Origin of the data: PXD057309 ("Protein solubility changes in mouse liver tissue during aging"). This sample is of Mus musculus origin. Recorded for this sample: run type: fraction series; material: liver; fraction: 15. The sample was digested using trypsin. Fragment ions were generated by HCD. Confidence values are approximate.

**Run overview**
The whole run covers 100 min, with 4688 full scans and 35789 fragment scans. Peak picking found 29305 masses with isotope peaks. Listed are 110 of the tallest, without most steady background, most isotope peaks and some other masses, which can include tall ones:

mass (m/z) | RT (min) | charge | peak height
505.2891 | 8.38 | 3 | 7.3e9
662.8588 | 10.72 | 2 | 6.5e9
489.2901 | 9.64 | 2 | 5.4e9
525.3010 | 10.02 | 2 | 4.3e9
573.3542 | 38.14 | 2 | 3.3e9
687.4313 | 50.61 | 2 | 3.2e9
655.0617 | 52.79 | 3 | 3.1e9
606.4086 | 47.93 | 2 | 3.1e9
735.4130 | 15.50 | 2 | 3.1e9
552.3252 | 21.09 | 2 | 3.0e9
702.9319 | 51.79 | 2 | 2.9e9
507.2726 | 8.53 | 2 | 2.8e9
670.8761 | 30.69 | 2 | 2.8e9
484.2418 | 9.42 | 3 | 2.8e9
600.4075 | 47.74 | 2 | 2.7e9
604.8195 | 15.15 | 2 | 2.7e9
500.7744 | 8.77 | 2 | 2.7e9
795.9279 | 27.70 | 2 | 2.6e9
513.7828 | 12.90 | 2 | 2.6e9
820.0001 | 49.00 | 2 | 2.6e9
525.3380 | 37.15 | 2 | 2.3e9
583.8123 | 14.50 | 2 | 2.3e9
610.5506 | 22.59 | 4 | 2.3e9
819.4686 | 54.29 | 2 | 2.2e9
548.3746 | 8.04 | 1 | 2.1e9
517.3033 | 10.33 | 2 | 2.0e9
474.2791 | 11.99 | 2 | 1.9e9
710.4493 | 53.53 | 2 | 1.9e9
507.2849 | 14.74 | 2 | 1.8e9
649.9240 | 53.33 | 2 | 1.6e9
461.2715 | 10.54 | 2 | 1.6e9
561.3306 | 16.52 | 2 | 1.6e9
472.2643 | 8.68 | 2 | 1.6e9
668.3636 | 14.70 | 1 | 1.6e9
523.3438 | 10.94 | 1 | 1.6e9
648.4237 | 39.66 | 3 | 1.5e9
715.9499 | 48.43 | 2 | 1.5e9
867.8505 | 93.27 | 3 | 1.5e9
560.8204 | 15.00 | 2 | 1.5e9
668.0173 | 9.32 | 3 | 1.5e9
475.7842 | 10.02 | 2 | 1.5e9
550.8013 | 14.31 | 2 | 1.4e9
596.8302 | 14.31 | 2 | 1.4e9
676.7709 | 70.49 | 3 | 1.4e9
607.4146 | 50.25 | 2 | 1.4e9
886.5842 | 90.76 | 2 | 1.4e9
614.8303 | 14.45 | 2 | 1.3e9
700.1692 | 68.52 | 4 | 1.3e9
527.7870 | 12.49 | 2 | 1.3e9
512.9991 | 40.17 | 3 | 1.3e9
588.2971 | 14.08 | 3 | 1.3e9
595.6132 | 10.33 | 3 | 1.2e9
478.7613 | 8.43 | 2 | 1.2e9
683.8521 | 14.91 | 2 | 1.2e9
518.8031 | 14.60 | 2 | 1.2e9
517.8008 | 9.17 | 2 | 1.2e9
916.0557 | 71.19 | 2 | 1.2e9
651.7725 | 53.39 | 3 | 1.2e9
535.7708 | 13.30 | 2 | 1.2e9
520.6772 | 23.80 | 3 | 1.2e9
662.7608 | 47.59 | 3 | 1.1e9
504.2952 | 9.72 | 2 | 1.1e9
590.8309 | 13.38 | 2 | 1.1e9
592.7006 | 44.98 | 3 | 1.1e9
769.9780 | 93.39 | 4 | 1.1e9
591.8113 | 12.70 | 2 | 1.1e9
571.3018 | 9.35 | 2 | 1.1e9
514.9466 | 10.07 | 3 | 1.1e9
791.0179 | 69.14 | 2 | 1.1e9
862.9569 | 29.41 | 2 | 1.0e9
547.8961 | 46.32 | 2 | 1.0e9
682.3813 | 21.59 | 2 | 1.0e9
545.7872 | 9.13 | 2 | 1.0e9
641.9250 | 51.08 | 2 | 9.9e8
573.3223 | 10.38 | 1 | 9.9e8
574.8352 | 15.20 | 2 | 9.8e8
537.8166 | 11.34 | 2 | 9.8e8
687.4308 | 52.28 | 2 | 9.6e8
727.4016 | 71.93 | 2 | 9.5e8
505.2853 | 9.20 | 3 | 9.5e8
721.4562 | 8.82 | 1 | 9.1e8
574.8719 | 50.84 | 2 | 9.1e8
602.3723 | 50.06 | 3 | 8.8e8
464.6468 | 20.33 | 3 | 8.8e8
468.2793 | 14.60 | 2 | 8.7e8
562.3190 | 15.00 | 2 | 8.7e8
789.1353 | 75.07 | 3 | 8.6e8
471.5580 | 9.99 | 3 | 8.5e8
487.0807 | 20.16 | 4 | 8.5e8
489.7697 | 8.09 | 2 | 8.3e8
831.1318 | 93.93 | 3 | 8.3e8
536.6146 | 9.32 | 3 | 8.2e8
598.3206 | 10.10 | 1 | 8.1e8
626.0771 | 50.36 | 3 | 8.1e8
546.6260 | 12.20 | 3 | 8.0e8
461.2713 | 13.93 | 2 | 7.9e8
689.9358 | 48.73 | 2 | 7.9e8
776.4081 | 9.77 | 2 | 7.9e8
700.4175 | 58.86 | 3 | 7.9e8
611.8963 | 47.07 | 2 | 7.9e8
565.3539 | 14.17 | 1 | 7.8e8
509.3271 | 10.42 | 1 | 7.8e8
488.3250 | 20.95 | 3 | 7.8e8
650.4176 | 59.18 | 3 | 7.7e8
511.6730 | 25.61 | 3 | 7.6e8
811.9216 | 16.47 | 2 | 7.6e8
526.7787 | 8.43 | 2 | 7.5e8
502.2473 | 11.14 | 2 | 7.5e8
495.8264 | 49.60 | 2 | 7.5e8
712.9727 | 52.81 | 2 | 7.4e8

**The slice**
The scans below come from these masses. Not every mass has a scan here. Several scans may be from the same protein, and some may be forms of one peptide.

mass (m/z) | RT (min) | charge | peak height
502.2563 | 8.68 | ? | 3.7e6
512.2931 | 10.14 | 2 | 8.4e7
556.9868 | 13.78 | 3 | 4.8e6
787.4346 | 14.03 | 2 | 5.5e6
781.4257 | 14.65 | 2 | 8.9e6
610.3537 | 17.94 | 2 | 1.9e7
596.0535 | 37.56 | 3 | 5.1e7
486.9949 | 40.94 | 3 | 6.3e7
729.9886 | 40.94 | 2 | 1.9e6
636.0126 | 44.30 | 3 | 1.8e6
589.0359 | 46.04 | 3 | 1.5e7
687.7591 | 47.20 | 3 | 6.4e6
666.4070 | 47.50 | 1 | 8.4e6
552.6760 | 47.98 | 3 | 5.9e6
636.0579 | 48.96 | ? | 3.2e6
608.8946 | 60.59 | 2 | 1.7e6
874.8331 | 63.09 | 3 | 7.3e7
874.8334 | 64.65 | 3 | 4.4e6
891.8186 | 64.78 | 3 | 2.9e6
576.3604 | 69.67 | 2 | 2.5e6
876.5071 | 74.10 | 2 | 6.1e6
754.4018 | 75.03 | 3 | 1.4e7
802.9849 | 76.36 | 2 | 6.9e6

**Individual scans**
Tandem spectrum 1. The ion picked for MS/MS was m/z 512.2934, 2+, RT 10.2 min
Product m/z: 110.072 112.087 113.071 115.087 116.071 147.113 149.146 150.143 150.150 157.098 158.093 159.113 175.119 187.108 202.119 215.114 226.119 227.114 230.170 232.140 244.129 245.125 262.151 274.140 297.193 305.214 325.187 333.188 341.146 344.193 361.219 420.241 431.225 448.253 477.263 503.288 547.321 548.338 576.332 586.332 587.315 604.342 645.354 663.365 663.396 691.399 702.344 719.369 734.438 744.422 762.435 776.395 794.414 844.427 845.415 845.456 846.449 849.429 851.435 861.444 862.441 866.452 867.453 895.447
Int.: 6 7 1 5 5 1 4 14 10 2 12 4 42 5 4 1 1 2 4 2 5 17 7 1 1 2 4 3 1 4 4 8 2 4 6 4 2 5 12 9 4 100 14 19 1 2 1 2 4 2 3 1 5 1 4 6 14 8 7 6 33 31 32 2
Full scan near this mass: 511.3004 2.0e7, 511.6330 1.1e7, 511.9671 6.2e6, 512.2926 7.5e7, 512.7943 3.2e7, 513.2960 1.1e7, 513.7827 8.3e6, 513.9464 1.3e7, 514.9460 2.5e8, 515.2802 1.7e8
Peptide: [TMTpro]-DGVSVSR
Posterior probability: 99%
Assignments:
604.342: y6
175.119: y1
663.365: b4
245.125: y2-17
645.354: b4-18
576.332: b3
158.093: y1-17
586.332: y6-18
420.241: b1
112.087: immonium R-17
262.151: y2
477.263: b2
548.338: a3
187.108: int(VS)
244.129: int(GVS)
361.219: y3
734.438: a5
159.113: int(VS-28)
344.193: y3-17
448.253: y4
587.315: y6-17
503.288: prec-18^2
762.435: b5
744.422: b5-18
431.225: y4-17
547.321: y5
157.098: int(GV)
305.214: intact tag
226.119: int(GVS-18)
274.140: int(SVS)

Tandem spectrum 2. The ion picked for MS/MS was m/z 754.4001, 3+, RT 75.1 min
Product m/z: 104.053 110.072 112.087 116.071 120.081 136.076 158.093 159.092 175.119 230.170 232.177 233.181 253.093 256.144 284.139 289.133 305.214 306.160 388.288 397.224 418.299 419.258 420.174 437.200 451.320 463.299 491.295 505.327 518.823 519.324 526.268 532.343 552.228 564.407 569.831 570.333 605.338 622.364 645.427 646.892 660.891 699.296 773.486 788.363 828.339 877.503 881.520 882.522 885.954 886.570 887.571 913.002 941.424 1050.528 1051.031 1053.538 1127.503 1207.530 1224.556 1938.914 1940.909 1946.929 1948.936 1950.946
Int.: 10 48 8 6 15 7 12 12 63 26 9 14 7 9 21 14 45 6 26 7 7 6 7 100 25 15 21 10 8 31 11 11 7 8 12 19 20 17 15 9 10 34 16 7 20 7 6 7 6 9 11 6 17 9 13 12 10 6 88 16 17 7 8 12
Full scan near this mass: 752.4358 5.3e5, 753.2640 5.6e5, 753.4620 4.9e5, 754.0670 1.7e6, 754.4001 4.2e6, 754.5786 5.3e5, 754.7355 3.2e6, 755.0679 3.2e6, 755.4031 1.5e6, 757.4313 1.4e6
Peptide: [TMTpro]-WNK[TMTpro]PWIEFDMMR
Posterior probability: 99%
Assignments:
437.200: y3
1224.556: y9
175.119: y1
305.214: intact tag
699.296: y5
519.324: b3^2
491.295: b1
284.139: int(PW)
828.339: y6
605.338: b2
941.424: y7
463.299: a1
120.081: immonium F
289.133: y2-17
159.092: immonium W
158.093: y1-17
526.268: int(PWIE)
660.891: b5^2
1127.503: y8
104.053: immonium M
256.144: int(PW-28)
112.087: immonium R-17
788.363: int(PWIEFD)
552.228: y4
420.174: y3-17
397.224: int(PWI)
306.160: y2
913.002: b9^2
885.954: y11^2
1207.530: y9-17

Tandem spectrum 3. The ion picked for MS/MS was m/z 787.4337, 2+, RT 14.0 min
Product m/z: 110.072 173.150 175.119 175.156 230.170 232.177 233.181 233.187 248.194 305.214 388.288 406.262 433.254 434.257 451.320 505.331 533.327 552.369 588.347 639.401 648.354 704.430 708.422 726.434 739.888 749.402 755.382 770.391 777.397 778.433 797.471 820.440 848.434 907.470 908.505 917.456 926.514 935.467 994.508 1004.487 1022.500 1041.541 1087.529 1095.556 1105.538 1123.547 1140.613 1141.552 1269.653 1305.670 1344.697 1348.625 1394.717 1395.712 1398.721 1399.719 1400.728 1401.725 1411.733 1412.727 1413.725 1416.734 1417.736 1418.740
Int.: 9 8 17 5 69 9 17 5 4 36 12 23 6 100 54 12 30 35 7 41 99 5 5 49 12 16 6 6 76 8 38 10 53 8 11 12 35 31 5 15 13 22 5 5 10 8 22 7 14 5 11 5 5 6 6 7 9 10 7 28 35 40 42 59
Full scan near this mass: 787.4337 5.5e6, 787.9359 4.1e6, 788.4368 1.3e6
Peptide: [TMTpro]-EVDEASSTK[TMTpro]
Posterior probability: 99%
Assignments:
434.257: b1
648.354: b3
777.397: b4
451.320: y1
848.434: b5
726.434: y4
639.401: y3
797.471: y5
305.214: intact tag
926.514: y6
552.369: y2
935.467: b6
533.327: b2
406.262: a1
1041.541: y7
1140.613: y8
749.402: a4
1004.487: b7-18
1022.500: b7
917.456: b6-18
505.331: a2
908.505: y6-18
820.440: a5
1105.538: b8-18
907.470: a6
1123.547: b8
778.433: prec-18^2
994.508: a7
708.422: y4-18
1095.556: a8

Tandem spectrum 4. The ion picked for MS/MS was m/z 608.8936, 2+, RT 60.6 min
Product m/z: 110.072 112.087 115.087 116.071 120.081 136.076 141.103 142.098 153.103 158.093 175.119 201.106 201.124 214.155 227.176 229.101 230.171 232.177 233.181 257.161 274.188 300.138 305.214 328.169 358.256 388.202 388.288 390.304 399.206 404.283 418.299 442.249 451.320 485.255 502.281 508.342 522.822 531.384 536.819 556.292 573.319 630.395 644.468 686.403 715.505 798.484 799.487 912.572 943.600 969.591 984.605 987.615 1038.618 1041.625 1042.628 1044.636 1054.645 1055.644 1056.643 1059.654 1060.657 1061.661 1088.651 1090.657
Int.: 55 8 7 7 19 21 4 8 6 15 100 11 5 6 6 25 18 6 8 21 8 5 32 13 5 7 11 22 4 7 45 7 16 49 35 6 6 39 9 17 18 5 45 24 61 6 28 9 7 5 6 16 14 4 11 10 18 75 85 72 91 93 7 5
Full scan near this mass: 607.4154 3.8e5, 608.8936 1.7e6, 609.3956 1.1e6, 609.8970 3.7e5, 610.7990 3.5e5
Peptide: [TMTpro]-LILAPMVR
Posterior probability: 99%
Assignments:
175.119: y1
715.505: b4
485.255: y4-17
644.468: b3
418.299: b1
531.384: b2
502.281: y4
305.214: intact tag
799.487: y7
686.403: y6
390.304: a1
257.161: y2-17
573.319: y5
556.292: y5-17
158.093: y1-17
328.169: int(PMV)
274.188: y2
112.087: immonium R-17
943.600: b6
388.202: y3-17
300.138: int(APM)
399.206: int(APMV)

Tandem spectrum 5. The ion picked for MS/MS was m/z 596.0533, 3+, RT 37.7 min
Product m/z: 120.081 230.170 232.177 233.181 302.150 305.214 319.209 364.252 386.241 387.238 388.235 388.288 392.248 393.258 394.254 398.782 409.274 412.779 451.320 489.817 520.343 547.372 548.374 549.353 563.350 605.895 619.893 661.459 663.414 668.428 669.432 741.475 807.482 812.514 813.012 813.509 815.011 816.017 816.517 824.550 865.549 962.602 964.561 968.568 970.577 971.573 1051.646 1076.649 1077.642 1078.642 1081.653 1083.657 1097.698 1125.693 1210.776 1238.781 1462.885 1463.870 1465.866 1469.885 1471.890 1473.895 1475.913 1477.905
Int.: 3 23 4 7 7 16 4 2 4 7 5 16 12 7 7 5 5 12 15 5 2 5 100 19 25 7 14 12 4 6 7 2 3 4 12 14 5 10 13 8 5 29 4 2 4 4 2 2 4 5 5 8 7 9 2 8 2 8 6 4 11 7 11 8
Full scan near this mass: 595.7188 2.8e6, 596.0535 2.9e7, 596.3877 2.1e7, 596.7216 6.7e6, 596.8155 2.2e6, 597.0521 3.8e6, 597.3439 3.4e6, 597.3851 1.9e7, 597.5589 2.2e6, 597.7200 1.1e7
Peptide: [TMTpro]-SK[TMTpro]PGFLPK[TMTpro]
Posterior probability: 99%
Assignments:
548.374: y2
962.602: y6
563.350: b5^2
305.214: intact tag
451.320: y1
619.893: b6^2
412.779: b2^2
392.248: b1
661.459: y3
1125.693: b5
1238.781: b6
824.550: b2
1097.698: a5
302.150: int(PGF)
865.549: y5
489.817: b4^2
120.081: immonium F
1210.776: a6
364.252: a1

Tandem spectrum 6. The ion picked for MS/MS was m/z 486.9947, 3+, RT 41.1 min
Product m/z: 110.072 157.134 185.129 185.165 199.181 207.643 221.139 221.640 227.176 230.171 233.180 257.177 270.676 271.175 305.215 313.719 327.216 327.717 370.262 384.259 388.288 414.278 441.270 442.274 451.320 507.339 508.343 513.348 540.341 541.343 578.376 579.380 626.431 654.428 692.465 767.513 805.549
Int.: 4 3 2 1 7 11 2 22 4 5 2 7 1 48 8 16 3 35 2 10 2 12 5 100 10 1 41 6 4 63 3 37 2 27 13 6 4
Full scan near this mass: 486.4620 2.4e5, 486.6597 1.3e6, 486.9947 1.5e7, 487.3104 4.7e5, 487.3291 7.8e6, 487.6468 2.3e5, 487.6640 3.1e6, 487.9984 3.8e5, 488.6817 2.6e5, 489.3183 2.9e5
Peptide: [TMTpro]-HVLLLAGK[TMTpro]
Posterior probability: 99%
Assignments:
442.274: b1
541.343: b2
271.175: b2^2
508.343: y2
579.380: y3
327.717: b3^2
654.428: b3
221.640: b1^2
692.465: y4
414.278: a1
451.320: y1
384.259: b4^2
305.215: intact tag
199.181: int(LL-28)
767.513: b4
513.348: a2
227.176: int(LL)
110.072: immonium H
805.549: y5
157.134: int(LA-28)
626.431: a3
185.129: int(LA)

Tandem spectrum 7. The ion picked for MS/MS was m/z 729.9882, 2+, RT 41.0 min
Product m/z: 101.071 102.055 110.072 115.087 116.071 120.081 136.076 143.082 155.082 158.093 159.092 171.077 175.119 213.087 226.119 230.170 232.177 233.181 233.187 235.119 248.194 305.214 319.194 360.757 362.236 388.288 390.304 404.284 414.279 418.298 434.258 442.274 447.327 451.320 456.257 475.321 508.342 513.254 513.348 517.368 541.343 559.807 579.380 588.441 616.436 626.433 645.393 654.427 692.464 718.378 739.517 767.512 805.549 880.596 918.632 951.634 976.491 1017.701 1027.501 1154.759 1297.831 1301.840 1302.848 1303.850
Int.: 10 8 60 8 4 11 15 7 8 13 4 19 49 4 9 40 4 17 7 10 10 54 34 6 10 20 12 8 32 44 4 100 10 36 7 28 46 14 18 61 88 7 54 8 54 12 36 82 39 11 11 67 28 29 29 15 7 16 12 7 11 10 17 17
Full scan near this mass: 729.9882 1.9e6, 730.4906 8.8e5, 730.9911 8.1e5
Same neutral mass as scan 6, in a different charge state and at about the same time. Shared peaks include scan 6's b2, b3, b4, y1, y2, y3, y4 and y5.
Peptide: [TMTpro]-HVLLLAGK[TMTpro]
Posterior probability: 99%
Assignments:
442.274: b1
541.343: b2
654.427: b3
767.512: b4
110.072: immonium H
305.214: intact tag
579.380: y3
508.342: y2
692.464: y4
451.320: y1
414.279: a1
880.596: b5
918.632: y6
805.549: y5
513.348: a2
1017.701: y7
951.634: b6
626.433: a3
739.517: a4

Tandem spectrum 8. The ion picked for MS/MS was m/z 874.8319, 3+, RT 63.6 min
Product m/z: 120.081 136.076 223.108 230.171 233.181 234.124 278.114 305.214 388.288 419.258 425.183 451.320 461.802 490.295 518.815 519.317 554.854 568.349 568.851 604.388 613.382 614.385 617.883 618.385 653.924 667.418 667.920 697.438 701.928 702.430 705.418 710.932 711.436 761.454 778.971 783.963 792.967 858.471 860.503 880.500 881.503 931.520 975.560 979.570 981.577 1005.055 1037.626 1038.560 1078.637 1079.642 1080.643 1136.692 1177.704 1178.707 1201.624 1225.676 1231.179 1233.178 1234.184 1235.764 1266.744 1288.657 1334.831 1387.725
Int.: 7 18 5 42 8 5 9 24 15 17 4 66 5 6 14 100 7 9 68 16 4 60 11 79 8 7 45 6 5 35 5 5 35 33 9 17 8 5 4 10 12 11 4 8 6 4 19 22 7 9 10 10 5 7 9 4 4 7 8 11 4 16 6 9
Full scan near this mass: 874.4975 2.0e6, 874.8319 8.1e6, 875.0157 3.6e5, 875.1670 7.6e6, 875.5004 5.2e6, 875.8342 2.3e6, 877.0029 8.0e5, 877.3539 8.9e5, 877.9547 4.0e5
Peptide: [TMTpro]-NAK[TMTpro]DVVVSYYNFYK[TMTpro]
Posterior probability: 99%
Assignments:
519.317: b4^2
618.385: b6^2
568.851: b5^2
451.320: y1
614.385: y2
667.920: b7^2
711.436: b8^2
702.430: b8-18^2
761.454: y3
305.214: intact tag
1038.560: y5
1037.626: b4
136.076: immonium Y
419.258: b1
783.963: b9-18^2
1288.657: y7
931.520: b11^2
1235.764: b6
1136.692: b5
1387.725: y8
278.114: int(YN)
1201.624: y6
792.967: b9^2
120.081: immonium F
490.295: b2
1334.831: b7
461.802: b3^2
858.471: y4-17
1005.055: b12^2
425.183: int(YNF)

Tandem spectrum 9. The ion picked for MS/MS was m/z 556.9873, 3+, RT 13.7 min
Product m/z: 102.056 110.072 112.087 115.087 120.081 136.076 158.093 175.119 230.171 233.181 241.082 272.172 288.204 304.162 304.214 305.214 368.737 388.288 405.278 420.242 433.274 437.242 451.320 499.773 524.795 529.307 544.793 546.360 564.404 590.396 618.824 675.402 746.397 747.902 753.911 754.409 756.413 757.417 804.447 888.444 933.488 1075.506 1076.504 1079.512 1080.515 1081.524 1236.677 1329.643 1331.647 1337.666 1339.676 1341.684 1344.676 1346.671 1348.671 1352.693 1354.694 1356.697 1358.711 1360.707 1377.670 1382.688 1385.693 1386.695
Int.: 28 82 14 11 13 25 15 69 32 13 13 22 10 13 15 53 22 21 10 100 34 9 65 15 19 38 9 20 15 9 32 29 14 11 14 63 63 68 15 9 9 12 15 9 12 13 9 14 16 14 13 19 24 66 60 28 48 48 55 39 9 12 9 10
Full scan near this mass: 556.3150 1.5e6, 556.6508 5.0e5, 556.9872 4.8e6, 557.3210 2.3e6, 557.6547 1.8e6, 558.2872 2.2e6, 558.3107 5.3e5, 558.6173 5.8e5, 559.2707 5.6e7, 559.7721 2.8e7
Peptide: [TMTpro]-QLEEEERK[TMTpro]
Posterior probability: 90%
Assignments:
451.320: y1
305.214: intact tag
433.274: b1
675.402: b3
102.056: immonium E
368.737: y3^2
546.360: b2
304.214: y2^2
804.447: b4
112.087: immonium R-17
405.278: a1
1236.677: y7
933.488: b5
590.396: y2-17

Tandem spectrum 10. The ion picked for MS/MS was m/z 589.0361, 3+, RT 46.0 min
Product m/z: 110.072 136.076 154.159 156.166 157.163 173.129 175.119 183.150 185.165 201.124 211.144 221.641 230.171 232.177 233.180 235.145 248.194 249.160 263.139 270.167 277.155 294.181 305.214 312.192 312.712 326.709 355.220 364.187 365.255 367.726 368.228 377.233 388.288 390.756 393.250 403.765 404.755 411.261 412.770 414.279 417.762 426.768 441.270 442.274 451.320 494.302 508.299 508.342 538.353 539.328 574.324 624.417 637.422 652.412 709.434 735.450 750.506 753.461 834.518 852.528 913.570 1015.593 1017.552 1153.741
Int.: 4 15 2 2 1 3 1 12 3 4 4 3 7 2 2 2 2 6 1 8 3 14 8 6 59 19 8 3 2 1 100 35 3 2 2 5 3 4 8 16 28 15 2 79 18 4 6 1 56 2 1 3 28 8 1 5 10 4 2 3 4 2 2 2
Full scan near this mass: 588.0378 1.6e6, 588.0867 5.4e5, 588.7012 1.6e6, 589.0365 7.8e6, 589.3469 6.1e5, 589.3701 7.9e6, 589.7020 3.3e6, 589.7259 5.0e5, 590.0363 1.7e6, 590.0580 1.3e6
Peptide: [TMTpro]-HPITVYLVSK[TMTpro]
Posterior probability: 99%
Assignments:
368.228: b4-18^2
442.274: b1
538.353: y2
377.233: b4^2
417.762: b5-18^2
637.422: y3
326.709: b3^2
451.320: y1
414.279: a1
426.768: b5^2
136.076: immonium Y
294.181: int(PIT-18)
183.150: int(PI-28)
750.506: y4
305.214: intact tag
652.412: b3
270.167: b2^2
249.160: int(YL-28)
508.299: b6^2
312.192: int(PIT)
735.450: b4-18
110.072: immonium H
913.570: y5
753.461: b4
211.144: int(PI)
201.124: int(TV)
411.261: int(PITV)
852.528: b5
173.129: int(TV-28)
221.641: b1^2
277.155: int(YL)
364.187: int(TVY)
624.417: a3
834.518: b5-18
1015.593: b6
539.328: b2
235.145: int(VY-28)
263.139: int(VY)
574.324: int(PITVY)

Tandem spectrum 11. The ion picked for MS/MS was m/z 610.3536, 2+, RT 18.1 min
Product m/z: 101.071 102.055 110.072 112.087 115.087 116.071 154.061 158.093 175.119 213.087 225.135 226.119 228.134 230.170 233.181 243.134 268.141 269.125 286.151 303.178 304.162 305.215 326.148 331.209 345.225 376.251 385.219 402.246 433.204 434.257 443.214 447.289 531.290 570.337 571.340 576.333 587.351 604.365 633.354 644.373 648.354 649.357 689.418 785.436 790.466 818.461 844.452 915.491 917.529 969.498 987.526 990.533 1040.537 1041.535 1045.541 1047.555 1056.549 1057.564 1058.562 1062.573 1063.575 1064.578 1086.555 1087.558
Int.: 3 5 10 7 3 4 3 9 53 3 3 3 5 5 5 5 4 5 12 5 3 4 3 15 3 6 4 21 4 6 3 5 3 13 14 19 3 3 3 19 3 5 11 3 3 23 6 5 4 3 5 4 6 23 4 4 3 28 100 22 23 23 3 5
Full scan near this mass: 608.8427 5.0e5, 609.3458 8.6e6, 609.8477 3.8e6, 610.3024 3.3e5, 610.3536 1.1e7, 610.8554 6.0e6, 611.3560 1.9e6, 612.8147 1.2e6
Peptide: [TMTpro]-AAELEVQR
Posterior probability: 99%
Assignments:
175.119: y1
818.461: b5
402.246: y3
644.373: y5
576.333: b3
286.151: y2-17
689.418: b4
158.093: y1-17
112.087: immonium R-17
376.251: b1
844.452: y7
303.178: y2
102.055: immonium E
447.289: b2
385.219: y3-17
305.215: intact tag
917.529: b6
101.071: immonium Q
790.466: a5
531.290: y4
443.214: int(AELE)

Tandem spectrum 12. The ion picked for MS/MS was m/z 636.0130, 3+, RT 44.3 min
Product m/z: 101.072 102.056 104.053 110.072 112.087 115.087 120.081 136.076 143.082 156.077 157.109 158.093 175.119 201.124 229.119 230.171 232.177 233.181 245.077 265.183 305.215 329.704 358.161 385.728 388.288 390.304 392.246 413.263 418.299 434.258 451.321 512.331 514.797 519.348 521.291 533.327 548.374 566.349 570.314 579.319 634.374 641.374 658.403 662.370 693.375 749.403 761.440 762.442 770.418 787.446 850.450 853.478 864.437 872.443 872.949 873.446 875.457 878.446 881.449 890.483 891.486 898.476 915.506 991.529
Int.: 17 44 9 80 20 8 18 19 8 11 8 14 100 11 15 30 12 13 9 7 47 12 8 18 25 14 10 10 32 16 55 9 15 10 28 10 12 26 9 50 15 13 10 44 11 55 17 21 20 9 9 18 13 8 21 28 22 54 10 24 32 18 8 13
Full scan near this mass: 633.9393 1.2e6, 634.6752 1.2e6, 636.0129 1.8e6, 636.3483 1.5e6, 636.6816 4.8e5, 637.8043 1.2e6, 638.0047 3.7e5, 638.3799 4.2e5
Peptide: [TMTpro]-SELDELQEEVVRR
Posterior probability: 99%
Assignments:
175.119: y1
749.403: b4
878.446: b5
579.319: y9^2
305.215: intact tag
102.056: immonium E
521.291: b2
112.087: immonium R-17
770.418: y6-17
898.476: y7-17
101.072: immonium Q
514.797: y8^2
634.374: b3
158.093: y1-17
641.374: y5-17
991.529: b6
329.704: y5^2
693.375: y11^2
413.263: y3-17
392.246: b1
658.403: y5
850.450: a5
512.331: y4-17
787.446: y6
570.314: y9-18^2
157.109: y1-18
358.161: int(ELD)
915.506: y7
265.183: y4^2

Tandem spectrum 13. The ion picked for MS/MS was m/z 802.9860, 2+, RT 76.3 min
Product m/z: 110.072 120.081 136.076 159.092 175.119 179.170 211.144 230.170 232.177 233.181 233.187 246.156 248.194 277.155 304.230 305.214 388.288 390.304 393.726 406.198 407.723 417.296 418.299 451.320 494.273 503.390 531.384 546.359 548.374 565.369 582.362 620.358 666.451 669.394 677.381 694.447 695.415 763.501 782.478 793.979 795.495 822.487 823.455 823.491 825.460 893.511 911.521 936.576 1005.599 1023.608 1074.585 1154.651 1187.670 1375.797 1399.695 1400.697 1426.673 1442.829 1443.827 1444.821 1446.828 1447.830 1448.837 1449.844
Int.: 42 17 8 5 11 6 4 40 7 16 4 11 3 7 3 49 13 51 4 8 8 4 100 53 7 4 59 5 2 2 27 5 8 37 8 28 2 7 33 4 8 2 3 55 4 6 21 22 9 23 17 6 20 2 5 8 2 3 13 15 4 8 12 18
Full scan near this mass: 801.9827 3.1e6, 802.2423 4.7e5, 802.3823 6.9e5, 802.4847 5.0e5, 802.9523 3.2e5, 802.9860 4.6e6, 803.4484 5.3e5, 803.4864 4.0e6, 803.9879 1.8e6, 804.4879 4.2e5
Peptide: [TMTpro]-ILYELSMK[TMTpro]
Posterior probability: 99%
Assignments:
418.299: b1
531.384: b2
823.491: b4
451.320: y1
390.304: a1
305.214: intact tag
669.394: y3
782.478: y4
694.447: b3
582.362: y2
1023.608: b6
936.576: b5
911.521: y5
1187.670: y7
1074.585: y6
1005.599: b6-18
666.451: a3
406.198: int(LYE)
795.495: a4
136.076: immonium Y
277.155: int(LY)
1154.651: b7
893.511: y5-18
503.390: a2
793.979: prec-18^2

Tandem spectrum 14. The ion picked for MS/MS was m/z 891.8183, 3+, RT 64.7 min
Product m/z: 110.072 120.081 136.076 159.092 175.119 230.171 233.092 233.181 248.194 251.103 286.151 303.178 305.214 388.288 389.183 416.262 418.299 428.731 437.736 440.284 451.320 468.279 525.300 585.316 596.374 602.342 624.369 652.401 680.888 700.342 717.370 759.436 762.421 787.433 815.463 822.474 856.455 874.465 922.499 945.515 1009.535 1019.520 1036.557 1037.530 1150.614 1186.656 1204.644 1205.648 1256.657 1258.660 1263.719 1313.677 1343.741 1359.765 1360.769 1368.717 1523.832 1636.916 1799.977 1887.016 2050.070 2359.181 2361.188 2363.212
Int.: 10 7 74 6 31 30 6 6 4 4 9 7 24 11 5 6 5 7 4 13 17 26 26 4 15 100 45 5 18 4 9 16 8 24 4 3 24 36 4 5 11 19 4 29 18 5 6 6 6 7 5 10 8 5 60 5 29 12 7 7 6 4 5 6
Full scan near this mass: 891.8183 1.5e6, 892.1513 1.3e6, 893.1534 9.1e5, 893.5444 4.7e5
Peptide: [TMTpro]-YGVYSYIYPNK[TMTpro]DWIQR
Posterior probability: 99%
Assignments:
602.342: y4
136.076: immonium Y
1360.769: y8
624.369: b3
874.465: b5
175.119: y1
1037.530: b6
1523.832: y9
525.300: b2
468.279: b1
856.455: b5-18
787.433: b4
305.214: intact tag
1019.520: b6-18
680.888: y8^2
1150.614: b7
759.436: a4
596.374: a3
440.284: a1
1636.916: y10
1009.535: a6
1313.677: b8
717.370: y5
286.151: y2-17
762.421: y9^2
1343.741: y8-17
303.178: y2
1887.016: y12
1799.977: y11
159.092: immonium W
2050.070: y13
416.262: y3
233.092: int(YS-18)
945.515: int(PNK[TMTpro]DW)
1263.719: y7
700.342: y5-17
251.103: int(YS)
1036.557: b12^2
585.316: y4-17

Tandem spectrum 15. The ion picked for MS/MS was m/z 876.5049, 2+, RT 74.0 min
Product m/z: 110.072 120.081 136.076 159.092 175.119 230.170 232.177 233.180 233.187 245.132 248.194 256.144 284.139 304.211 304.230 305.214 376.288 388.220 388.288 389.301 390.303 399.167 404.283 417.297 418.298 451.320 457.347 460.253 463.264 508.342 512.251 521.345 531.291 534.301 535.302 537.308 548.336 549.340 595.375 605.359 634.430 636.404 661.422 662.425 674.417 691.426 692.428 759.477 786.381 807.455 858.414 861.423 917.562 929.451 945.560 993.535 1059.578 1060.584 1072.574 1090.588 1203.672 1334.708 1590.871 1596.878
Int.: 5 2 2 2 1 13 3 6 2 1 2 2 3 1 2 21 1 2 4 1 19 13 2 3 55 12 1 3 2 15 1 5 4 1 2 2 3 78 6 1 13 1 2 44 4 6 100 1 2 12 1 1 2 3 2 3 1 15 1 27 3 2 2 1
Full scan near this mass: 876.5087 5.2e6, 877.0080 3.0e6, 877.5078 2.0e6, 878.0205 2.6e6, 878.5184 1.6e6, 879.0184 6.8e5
Peptide: [TMTpro]-IMLPWDPSGK[TMTpro]
Posterior probability: 99%
Assignments:
692.428: y4
549.340: b2
418.298: b1
662.425: b3
1090.588: y7
305.214: intact tag
390.303: a1
508.342: y2
1060.584: b6
634.430: a3
399.167: int(PWD)
807.455: y5
451.320: y1
595.375: y3
521.345: a2
674.417: y4-18
993.535: y6
1203.672: y8
284.139: int(PW)
917.562: a5
1334.708: y9
945.560: b5
256.144: int(PW-28)
159.092: immonium W
512.251: int(LPWD)
245.132: int(ML)
759.477: b4
1072.574: y7-18

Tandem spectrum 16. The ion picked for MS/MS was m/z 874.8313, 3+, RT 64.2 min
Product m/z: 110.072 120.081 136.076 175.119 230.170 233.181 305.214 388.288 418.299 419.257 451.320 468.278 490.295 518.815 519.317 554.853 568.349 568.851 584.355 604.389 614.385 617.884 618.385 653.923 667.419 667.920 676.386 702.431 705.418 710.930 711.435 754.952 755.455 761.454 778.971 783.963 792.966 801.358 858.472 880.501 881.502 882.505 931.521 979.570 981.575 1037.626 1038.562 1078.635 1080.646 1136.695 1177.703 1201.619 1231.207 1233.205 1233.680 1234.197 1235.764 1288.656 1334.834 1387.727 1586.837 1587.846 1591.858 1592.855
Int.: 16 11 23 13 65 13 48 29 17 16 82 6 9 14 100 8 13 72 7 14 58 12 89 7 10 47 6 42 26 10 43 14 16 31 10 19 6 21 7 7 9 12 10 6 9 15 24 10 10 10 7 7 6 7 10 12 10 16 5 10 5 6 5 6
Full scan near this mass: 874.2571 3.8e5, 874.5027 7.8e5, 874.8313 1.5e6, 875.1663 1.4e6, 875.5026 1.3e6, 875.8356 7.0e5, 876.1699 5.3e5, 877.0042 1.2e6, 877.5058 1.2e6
Same precursor as scan 8. Shared peaks include that scan's b11^2, y1, y2, y3, y5, y6, y7 and y8.
Peptide: [TMTpro]-NAK[TMTpro]DVVVSYYNFYK[TMTpro]
Posterior probability: 99%
Assignments:
519.317: b4^2
618.385: b6^2
451.320: y1
568.851: b5^2
614.385: y2
305.214: intact tag
667.920: b7^2
711.435: b8^2
702.431: b8-18^2
761.454: y3
1038.562: y5
136.076: immonium Y
783.963: b9-18^2
419.257: b1
1288.656: y7
1037.626: b4
120.081: immonium F
1235.764: b6
931.521: b11^2
1136.695: b5
1387.727: y8
490.295: b2
858.472: y4-17
1201.619: y6
792.966: b9^2
1334.834: b7

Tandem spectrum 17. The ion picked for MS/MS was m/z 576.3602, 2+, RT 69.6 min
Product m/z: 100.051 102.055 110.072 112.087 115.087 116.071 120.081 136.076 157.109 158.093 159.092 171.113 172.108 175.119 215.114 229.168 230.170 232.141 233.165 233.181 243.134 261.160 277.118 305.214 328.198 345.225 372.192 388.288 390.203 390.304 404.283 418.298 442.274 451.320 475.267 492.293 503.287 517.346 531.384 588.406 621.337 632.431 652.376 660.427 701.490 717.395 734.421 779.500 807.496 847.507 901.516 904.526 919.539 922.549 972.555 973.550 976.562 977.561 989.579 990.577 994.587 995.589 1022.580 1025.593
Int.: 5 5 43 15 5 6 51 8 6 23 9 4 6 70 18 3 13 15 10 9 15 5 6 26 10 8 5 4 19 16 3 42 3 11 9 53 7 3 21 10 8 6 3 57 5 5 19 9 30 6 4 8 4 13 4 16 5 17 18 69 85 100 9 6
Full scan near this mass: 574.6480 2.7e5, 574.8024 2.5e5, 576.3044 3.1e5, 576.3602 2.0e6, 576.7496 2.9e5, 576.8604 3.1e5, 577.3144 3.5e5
Peptide: [TMTpro]-ILEFLGR
Posterior probability: 90%
Also possible: [TMTpro]-LLEFIGR - 10%
Mass alone cannot separate the I and L versions.
Assignments (top candidate):
175.119: y1
660.427: b3
492.293: y4
120.081: immonium F
418.298: b1
807.496: b4
305.214: intact tag
158.093: y1-17
531.384: b2
390.203: int(LEF)
734.421: y6
215.114: y2-17
390.304: a1
232.141: y2
243.134: int(LE)
112.087: immonium R-17
233.165: int(FL-28)
328.198: y3-17
779.500: a4
475.267: y4-17
345.225: y3
621.337: y5
503.287: int(LEFL)
157.109: y1-18
277.118: int(EF)
632.431: a3
717.395: y6-17
261.160: int(FL)
102.055: immonium E
372.192: int(LEF-18)
171.113: int(LG)

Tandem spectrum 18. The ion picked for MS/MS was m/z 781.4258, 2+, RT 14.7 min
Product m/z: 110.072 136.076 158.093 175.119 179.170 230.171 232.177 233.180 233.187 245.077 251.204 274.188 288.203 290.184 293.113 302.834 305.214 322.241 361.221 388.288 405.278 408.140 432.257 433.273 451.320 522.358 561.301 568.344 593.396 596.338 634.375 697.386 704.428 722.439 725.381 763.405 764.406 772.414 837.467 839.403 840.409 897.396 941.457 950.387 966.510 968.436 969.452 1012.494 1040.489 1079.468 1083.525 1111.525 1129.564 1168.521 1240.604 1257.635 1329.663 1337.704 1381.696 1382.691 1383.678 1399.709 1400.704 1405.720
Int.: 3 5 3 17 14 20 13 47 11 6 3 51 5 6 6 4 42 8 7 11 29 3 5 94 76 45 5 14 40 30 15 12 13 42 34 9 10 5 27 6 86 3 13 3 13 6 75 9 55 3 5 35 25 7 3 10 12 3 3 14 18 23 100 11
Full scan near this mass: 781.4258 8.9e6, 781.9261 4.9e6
Peptide: [TMTpro]-QYEDEAAK[TMTpro]
Posterior probability: 99%
Assignments:
433.273: b1
840.409: b4
451.320: y1
969.452: b5
1040.489: b6
522.358: y2
305.214: intact tag
722.439: y4
593.396: y3
1111.525: b7
725.381: b3
596.338: b2
405.278: a1
837.467: y5
1129.564: y7
568.344: a2
966.510: y6
941.457: a5
704.428: y4-18
697.386: a3
1012.494: a6
245.077: int(ED)
293.113: int(YE)
136.076: immonium Y
1083.525: a7
772.414: prec-18^2
408.140: int(YED)

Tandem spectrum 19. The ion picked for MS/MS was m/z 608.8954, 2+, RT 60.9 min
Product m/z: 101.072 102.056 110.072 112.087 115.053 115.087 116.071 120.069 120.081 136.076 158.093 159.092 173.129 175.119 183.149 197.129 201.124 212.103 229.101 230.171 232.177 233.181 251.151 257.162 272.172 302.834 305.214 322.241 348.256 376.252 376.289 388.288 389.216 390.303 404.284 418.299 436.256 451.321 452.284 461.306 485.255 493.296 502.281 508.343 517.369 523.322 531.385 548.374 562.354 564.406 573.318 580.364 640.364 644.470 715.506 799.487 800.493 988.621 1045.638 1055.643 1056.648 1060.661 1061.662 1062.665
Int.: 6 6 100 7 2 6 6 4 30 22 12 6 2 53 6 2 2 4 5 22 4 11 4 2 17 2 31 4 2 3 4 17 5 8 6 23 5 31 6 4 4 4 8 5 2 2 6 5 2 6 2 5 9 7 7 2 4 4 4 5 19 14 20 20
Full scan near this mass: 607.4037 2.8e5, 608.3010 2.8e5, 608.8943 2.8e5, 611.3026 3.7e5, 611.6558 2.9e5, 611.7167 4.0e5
The same precursor as scan 4 and at about the same time. Shared peaks include that scan's b1, b2, b3, b4, y1, y4, y5 and y7.
Peptide: [TMTpro]-LILAPMVR
Posterior probability: 95%
Assignments:
175.119: y1
305.214: intact tag
418.299: b1
158.093: y1-17
502.281: y4
390.303: a1
112.087: immonium R-17
644.470: b3
715.506: b4
531.385: b2
485.255: y4-17
257.162: y2-17
799.487: y7
573.318: y5

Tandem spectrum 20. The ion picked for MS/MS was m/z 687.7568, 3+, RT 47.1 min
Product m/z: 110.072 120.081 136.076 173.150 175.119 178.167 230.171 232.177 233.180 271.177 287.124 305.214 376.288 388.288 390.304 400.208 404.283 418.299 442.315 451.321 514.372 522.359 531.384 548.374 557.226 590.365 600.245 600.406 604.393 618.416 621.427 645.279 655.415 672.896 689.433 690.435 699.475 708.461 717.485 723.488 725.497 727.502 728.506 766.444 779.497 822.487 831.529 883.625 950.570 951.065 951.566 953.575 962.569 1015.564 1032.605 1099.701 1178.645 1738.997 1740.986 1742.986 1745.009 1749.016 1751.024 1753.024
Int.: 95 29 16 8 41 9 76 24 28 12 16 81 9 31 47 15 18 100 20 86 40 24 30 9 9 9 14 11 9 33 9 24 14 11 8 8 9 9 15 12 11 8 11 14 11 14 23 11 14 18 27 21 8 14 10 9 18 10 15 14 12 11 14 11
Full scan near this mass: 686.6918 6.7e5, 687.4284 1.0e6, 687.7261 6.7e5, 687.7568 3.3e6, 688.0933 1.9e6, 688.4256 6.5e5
Peptide: [TMTpro]-ILSVNMTDK[TMTpro]K[TMTpro]
Posterior probability: 99%
Assignments:
418.299: b1
451.321: y1
305.214: intact tag
390.304: a1
618.416: b3
531.384: b2
831.529: b5
442.315: y2^2
1178.645: b8
717.485: b4
822.487: y9^2
883.625: y2
600.406: b3-18
672.896: y6^2
699.475: b4-18
1099.701: y4
962.569: b6
Probable co-eluting peptide: [TMTpro]-LFGGSFTHQASVAK[TMTpro] (3+, m/z 686.73): y2 522.359, y3 621.427, y4 708.461, b5 766.444, y5 779.497

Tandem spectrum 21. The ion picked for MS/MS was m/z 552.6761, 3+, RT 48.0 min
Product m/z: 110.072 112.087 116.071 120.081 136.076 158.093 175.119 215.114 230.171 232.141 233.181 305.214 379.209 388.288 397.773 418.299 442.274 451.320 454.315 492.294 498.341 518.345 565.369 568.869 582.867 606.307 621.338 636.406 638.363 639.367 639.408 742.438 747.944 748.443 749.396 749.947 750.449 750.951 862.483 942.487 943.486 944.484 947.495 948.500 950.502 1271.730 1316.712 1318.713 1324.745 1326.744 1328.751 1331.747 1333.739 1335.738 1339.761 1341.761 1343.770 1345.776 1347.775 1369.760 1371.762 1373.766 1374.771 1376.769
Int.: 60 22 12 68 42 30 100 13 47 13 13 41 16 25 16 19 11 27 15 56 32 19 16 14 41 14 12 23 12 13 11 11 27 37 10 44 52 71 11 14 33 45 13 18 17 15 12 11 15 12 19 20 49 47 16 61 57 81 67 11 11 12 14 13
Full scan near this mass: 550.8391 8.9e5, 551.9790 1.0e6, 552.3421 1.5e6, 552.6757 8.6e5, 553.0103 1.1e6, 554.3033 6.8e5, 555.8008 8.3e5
Peptide: [TMTpro]-GK[TMTpro]LQELFGR
Posterior probability: 99%
Assignments:
175.119: y1
120.081: immonium F
492.294: y4
305.214: intact tag
582.867: b5^2
158.093: y1-17
112.087: immonium R-17
518.345: b4^2
397.773: b2^2
379.209: y3
454.315: b3^2
232.141: y2
215.114: y2-17
621.338: y5
862.483: y7
639.408: b6^2
749.396: y6

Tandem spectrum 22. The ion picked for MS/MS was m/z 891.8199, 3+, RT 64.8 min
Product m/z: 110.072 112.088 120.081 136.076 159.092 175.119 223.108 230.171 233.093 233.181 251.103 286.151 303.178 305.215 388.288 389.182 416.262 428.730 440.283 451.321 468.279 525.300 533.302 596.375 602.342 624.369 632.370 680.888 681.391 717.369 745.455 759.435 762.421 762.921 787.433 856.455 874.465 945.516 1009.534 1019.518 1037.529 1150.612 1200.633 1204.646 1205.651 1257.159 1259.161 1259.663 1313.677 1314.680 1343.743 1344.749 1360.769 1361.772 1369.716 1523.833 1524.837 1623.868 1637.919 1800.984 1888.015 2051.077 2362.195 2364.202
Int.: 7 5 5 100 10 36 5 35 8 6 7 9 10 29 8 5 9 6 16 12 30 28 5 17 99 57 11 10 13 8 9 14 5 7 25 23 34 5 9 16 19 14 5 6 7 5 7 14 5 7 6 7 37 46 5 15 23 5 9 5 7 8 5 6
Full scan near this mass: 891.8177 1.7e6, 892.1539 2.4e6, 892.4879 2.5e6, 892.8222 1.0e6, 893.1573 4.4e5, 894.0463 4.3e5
Same precursor as scan 14 and at about the same time. Shared peaks include scan 14's y2, y3, y4, y5, y8, y8^2, y9 and y9^2.
Peptide: [TMTpro]-YGVYSYIYPNK[TMTpro]DWIQR
Posterior probability: 99%
Assignments:
136.076: immonium Y
602.342: y4
624.369: b3
1361.772: y8 isotope
1360.769: y8
175.119: y1
874.465: b5
468.279: b1
305.215: intact tag
525.300: b2
787.433: b4
1524.837: y9 isotope
856.455: b5-18
1037.529: b6
596.375: a3
1019.518: b6-18
440.283: a1
1523.833: y9
759.435: a4
1150.612: b7
681.391: y8^2 isotope
303.178: y2
680.888: y8^2
159.092: immonium W
1009.534: a6
286.151: y2-17
416.262: y3
717.369: y5
233.093: int(YS-18)
1344.749: y8-17 isotope
762.921: y9^2 isotope
1314.680: b8 isotope
251.103: int(YS)
1343.743: y8-17
112.088: immonium R-17
1313.677: b8
223.108: int(YS-28)
945.516: int(PNK[TMTpro]DW)
762.421: y9^2

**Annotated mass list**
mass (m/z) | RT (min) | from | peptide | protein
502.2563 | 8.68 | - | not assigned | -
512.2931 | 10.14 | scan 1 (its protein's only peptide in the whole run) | [TMTpro]-DGVSVSR | Mvk (rests on one peptide)
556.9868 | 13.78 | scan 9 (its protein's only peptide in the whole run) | [TMTpro]-QLEEEERK[TMTpro] | Mphosph6 (rests on one peptide)
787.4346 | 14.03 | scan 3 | [TMTpro]-EVDEASSTK[TMTpro] | Prrc2c
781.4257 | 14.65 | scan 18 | [TMTpro]-QYEDEAAK[TMTpro] | Ppl
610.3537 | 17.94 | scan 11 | [TMTpro]-AAELEVQR | Ppl
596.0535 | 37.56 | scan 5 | [TMTpro]-SK[TMTpro]PGFLPK[TMTpro] | Prrc2c
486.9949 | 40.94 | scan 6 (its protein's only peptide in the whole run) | [TMTpro]-HVLLLAGK[TMTpro] | Metap1d (rests on one peptide)
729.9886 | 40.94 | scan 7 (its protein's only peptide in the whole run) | [TMTpro]-HVLLLAGK[TMTpro] | Metap1d (rests on one peptide)
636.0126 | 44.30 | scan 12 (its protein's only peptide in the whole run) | [TMTpro]-SELDELQEEVVRR | Usp54 (rests on one peptide)
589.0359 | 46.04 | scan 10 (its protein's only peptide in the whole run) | [TMTpro]-HPITVYLVSK[TMTpro] | Zfyve1 (rests on one peptide)
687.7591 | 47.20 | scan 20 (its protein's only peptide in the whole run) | [TMTpro]-ILSVNMTDK[TMTpro]K[TMTpro] | Mgam (rests on one peptide)
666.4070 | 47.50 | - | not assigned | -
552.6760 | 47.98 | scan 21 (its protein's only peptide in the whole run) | [TMTpro]-GK[TMTpro]LQELFGR | Ttc27 (rests on one peptide)
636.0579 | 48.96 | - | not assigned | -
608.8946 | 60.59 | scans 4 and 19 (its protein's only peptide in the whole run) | [TMTpro]-LILAPMVR | Dus2 (rests on one peptide)
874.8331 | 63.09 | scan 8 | [TMTpro]-NAK[TMTpro]DVVVSYYNFYK[TMTpro] | Sult1a1
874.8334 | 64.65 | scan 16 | [TMTpro]-NAK[TMTpro]DVVVSYYNFYK[TMTpro] | Sult1a1
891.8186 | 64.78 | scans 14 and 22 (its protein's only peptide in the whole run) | [TMTpro]-YGVYSYIYPNK[TMTpro]DWIQR | Masp1 (rests on one peptide)
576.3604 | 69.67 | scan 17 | [TMTpro]-ILEFLGR | Sult1a1
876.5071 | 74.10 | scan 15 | [TMTpro]-IMLPWDPSGK[TMTpro] | Rps3
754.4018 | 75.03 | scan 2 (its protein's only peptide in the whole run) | [TMTpro]-WNK[TMTpro]PWIEFDMMR | Mrpl19 (rests on one peptide)
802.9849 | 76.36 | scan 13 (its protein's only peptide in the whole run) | [TMTpro]-ILYELSMK[TMTpro] | Pipox (rests on one peptide)

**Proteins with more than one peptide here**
- Scans 3 and 5: 2 peptides of Protein PRRC2C (Prrc2c, Q3TLH4). These scans cover residues 367-375 and 1302-1309 of its 2846 residues.
- Scans 8, 16 and 17: 2 peptides of Sulfotransferase 1A1 (Sult1a1, P52840). These scans cover residues 127-140 and 203-209 of its 291 residues.
- Scans 11 and 18: 2 peptides of Periplakin (Ppl, Q9R269). These scans cover residues 1134-1141 and 1414-1421 of its 1755 residues.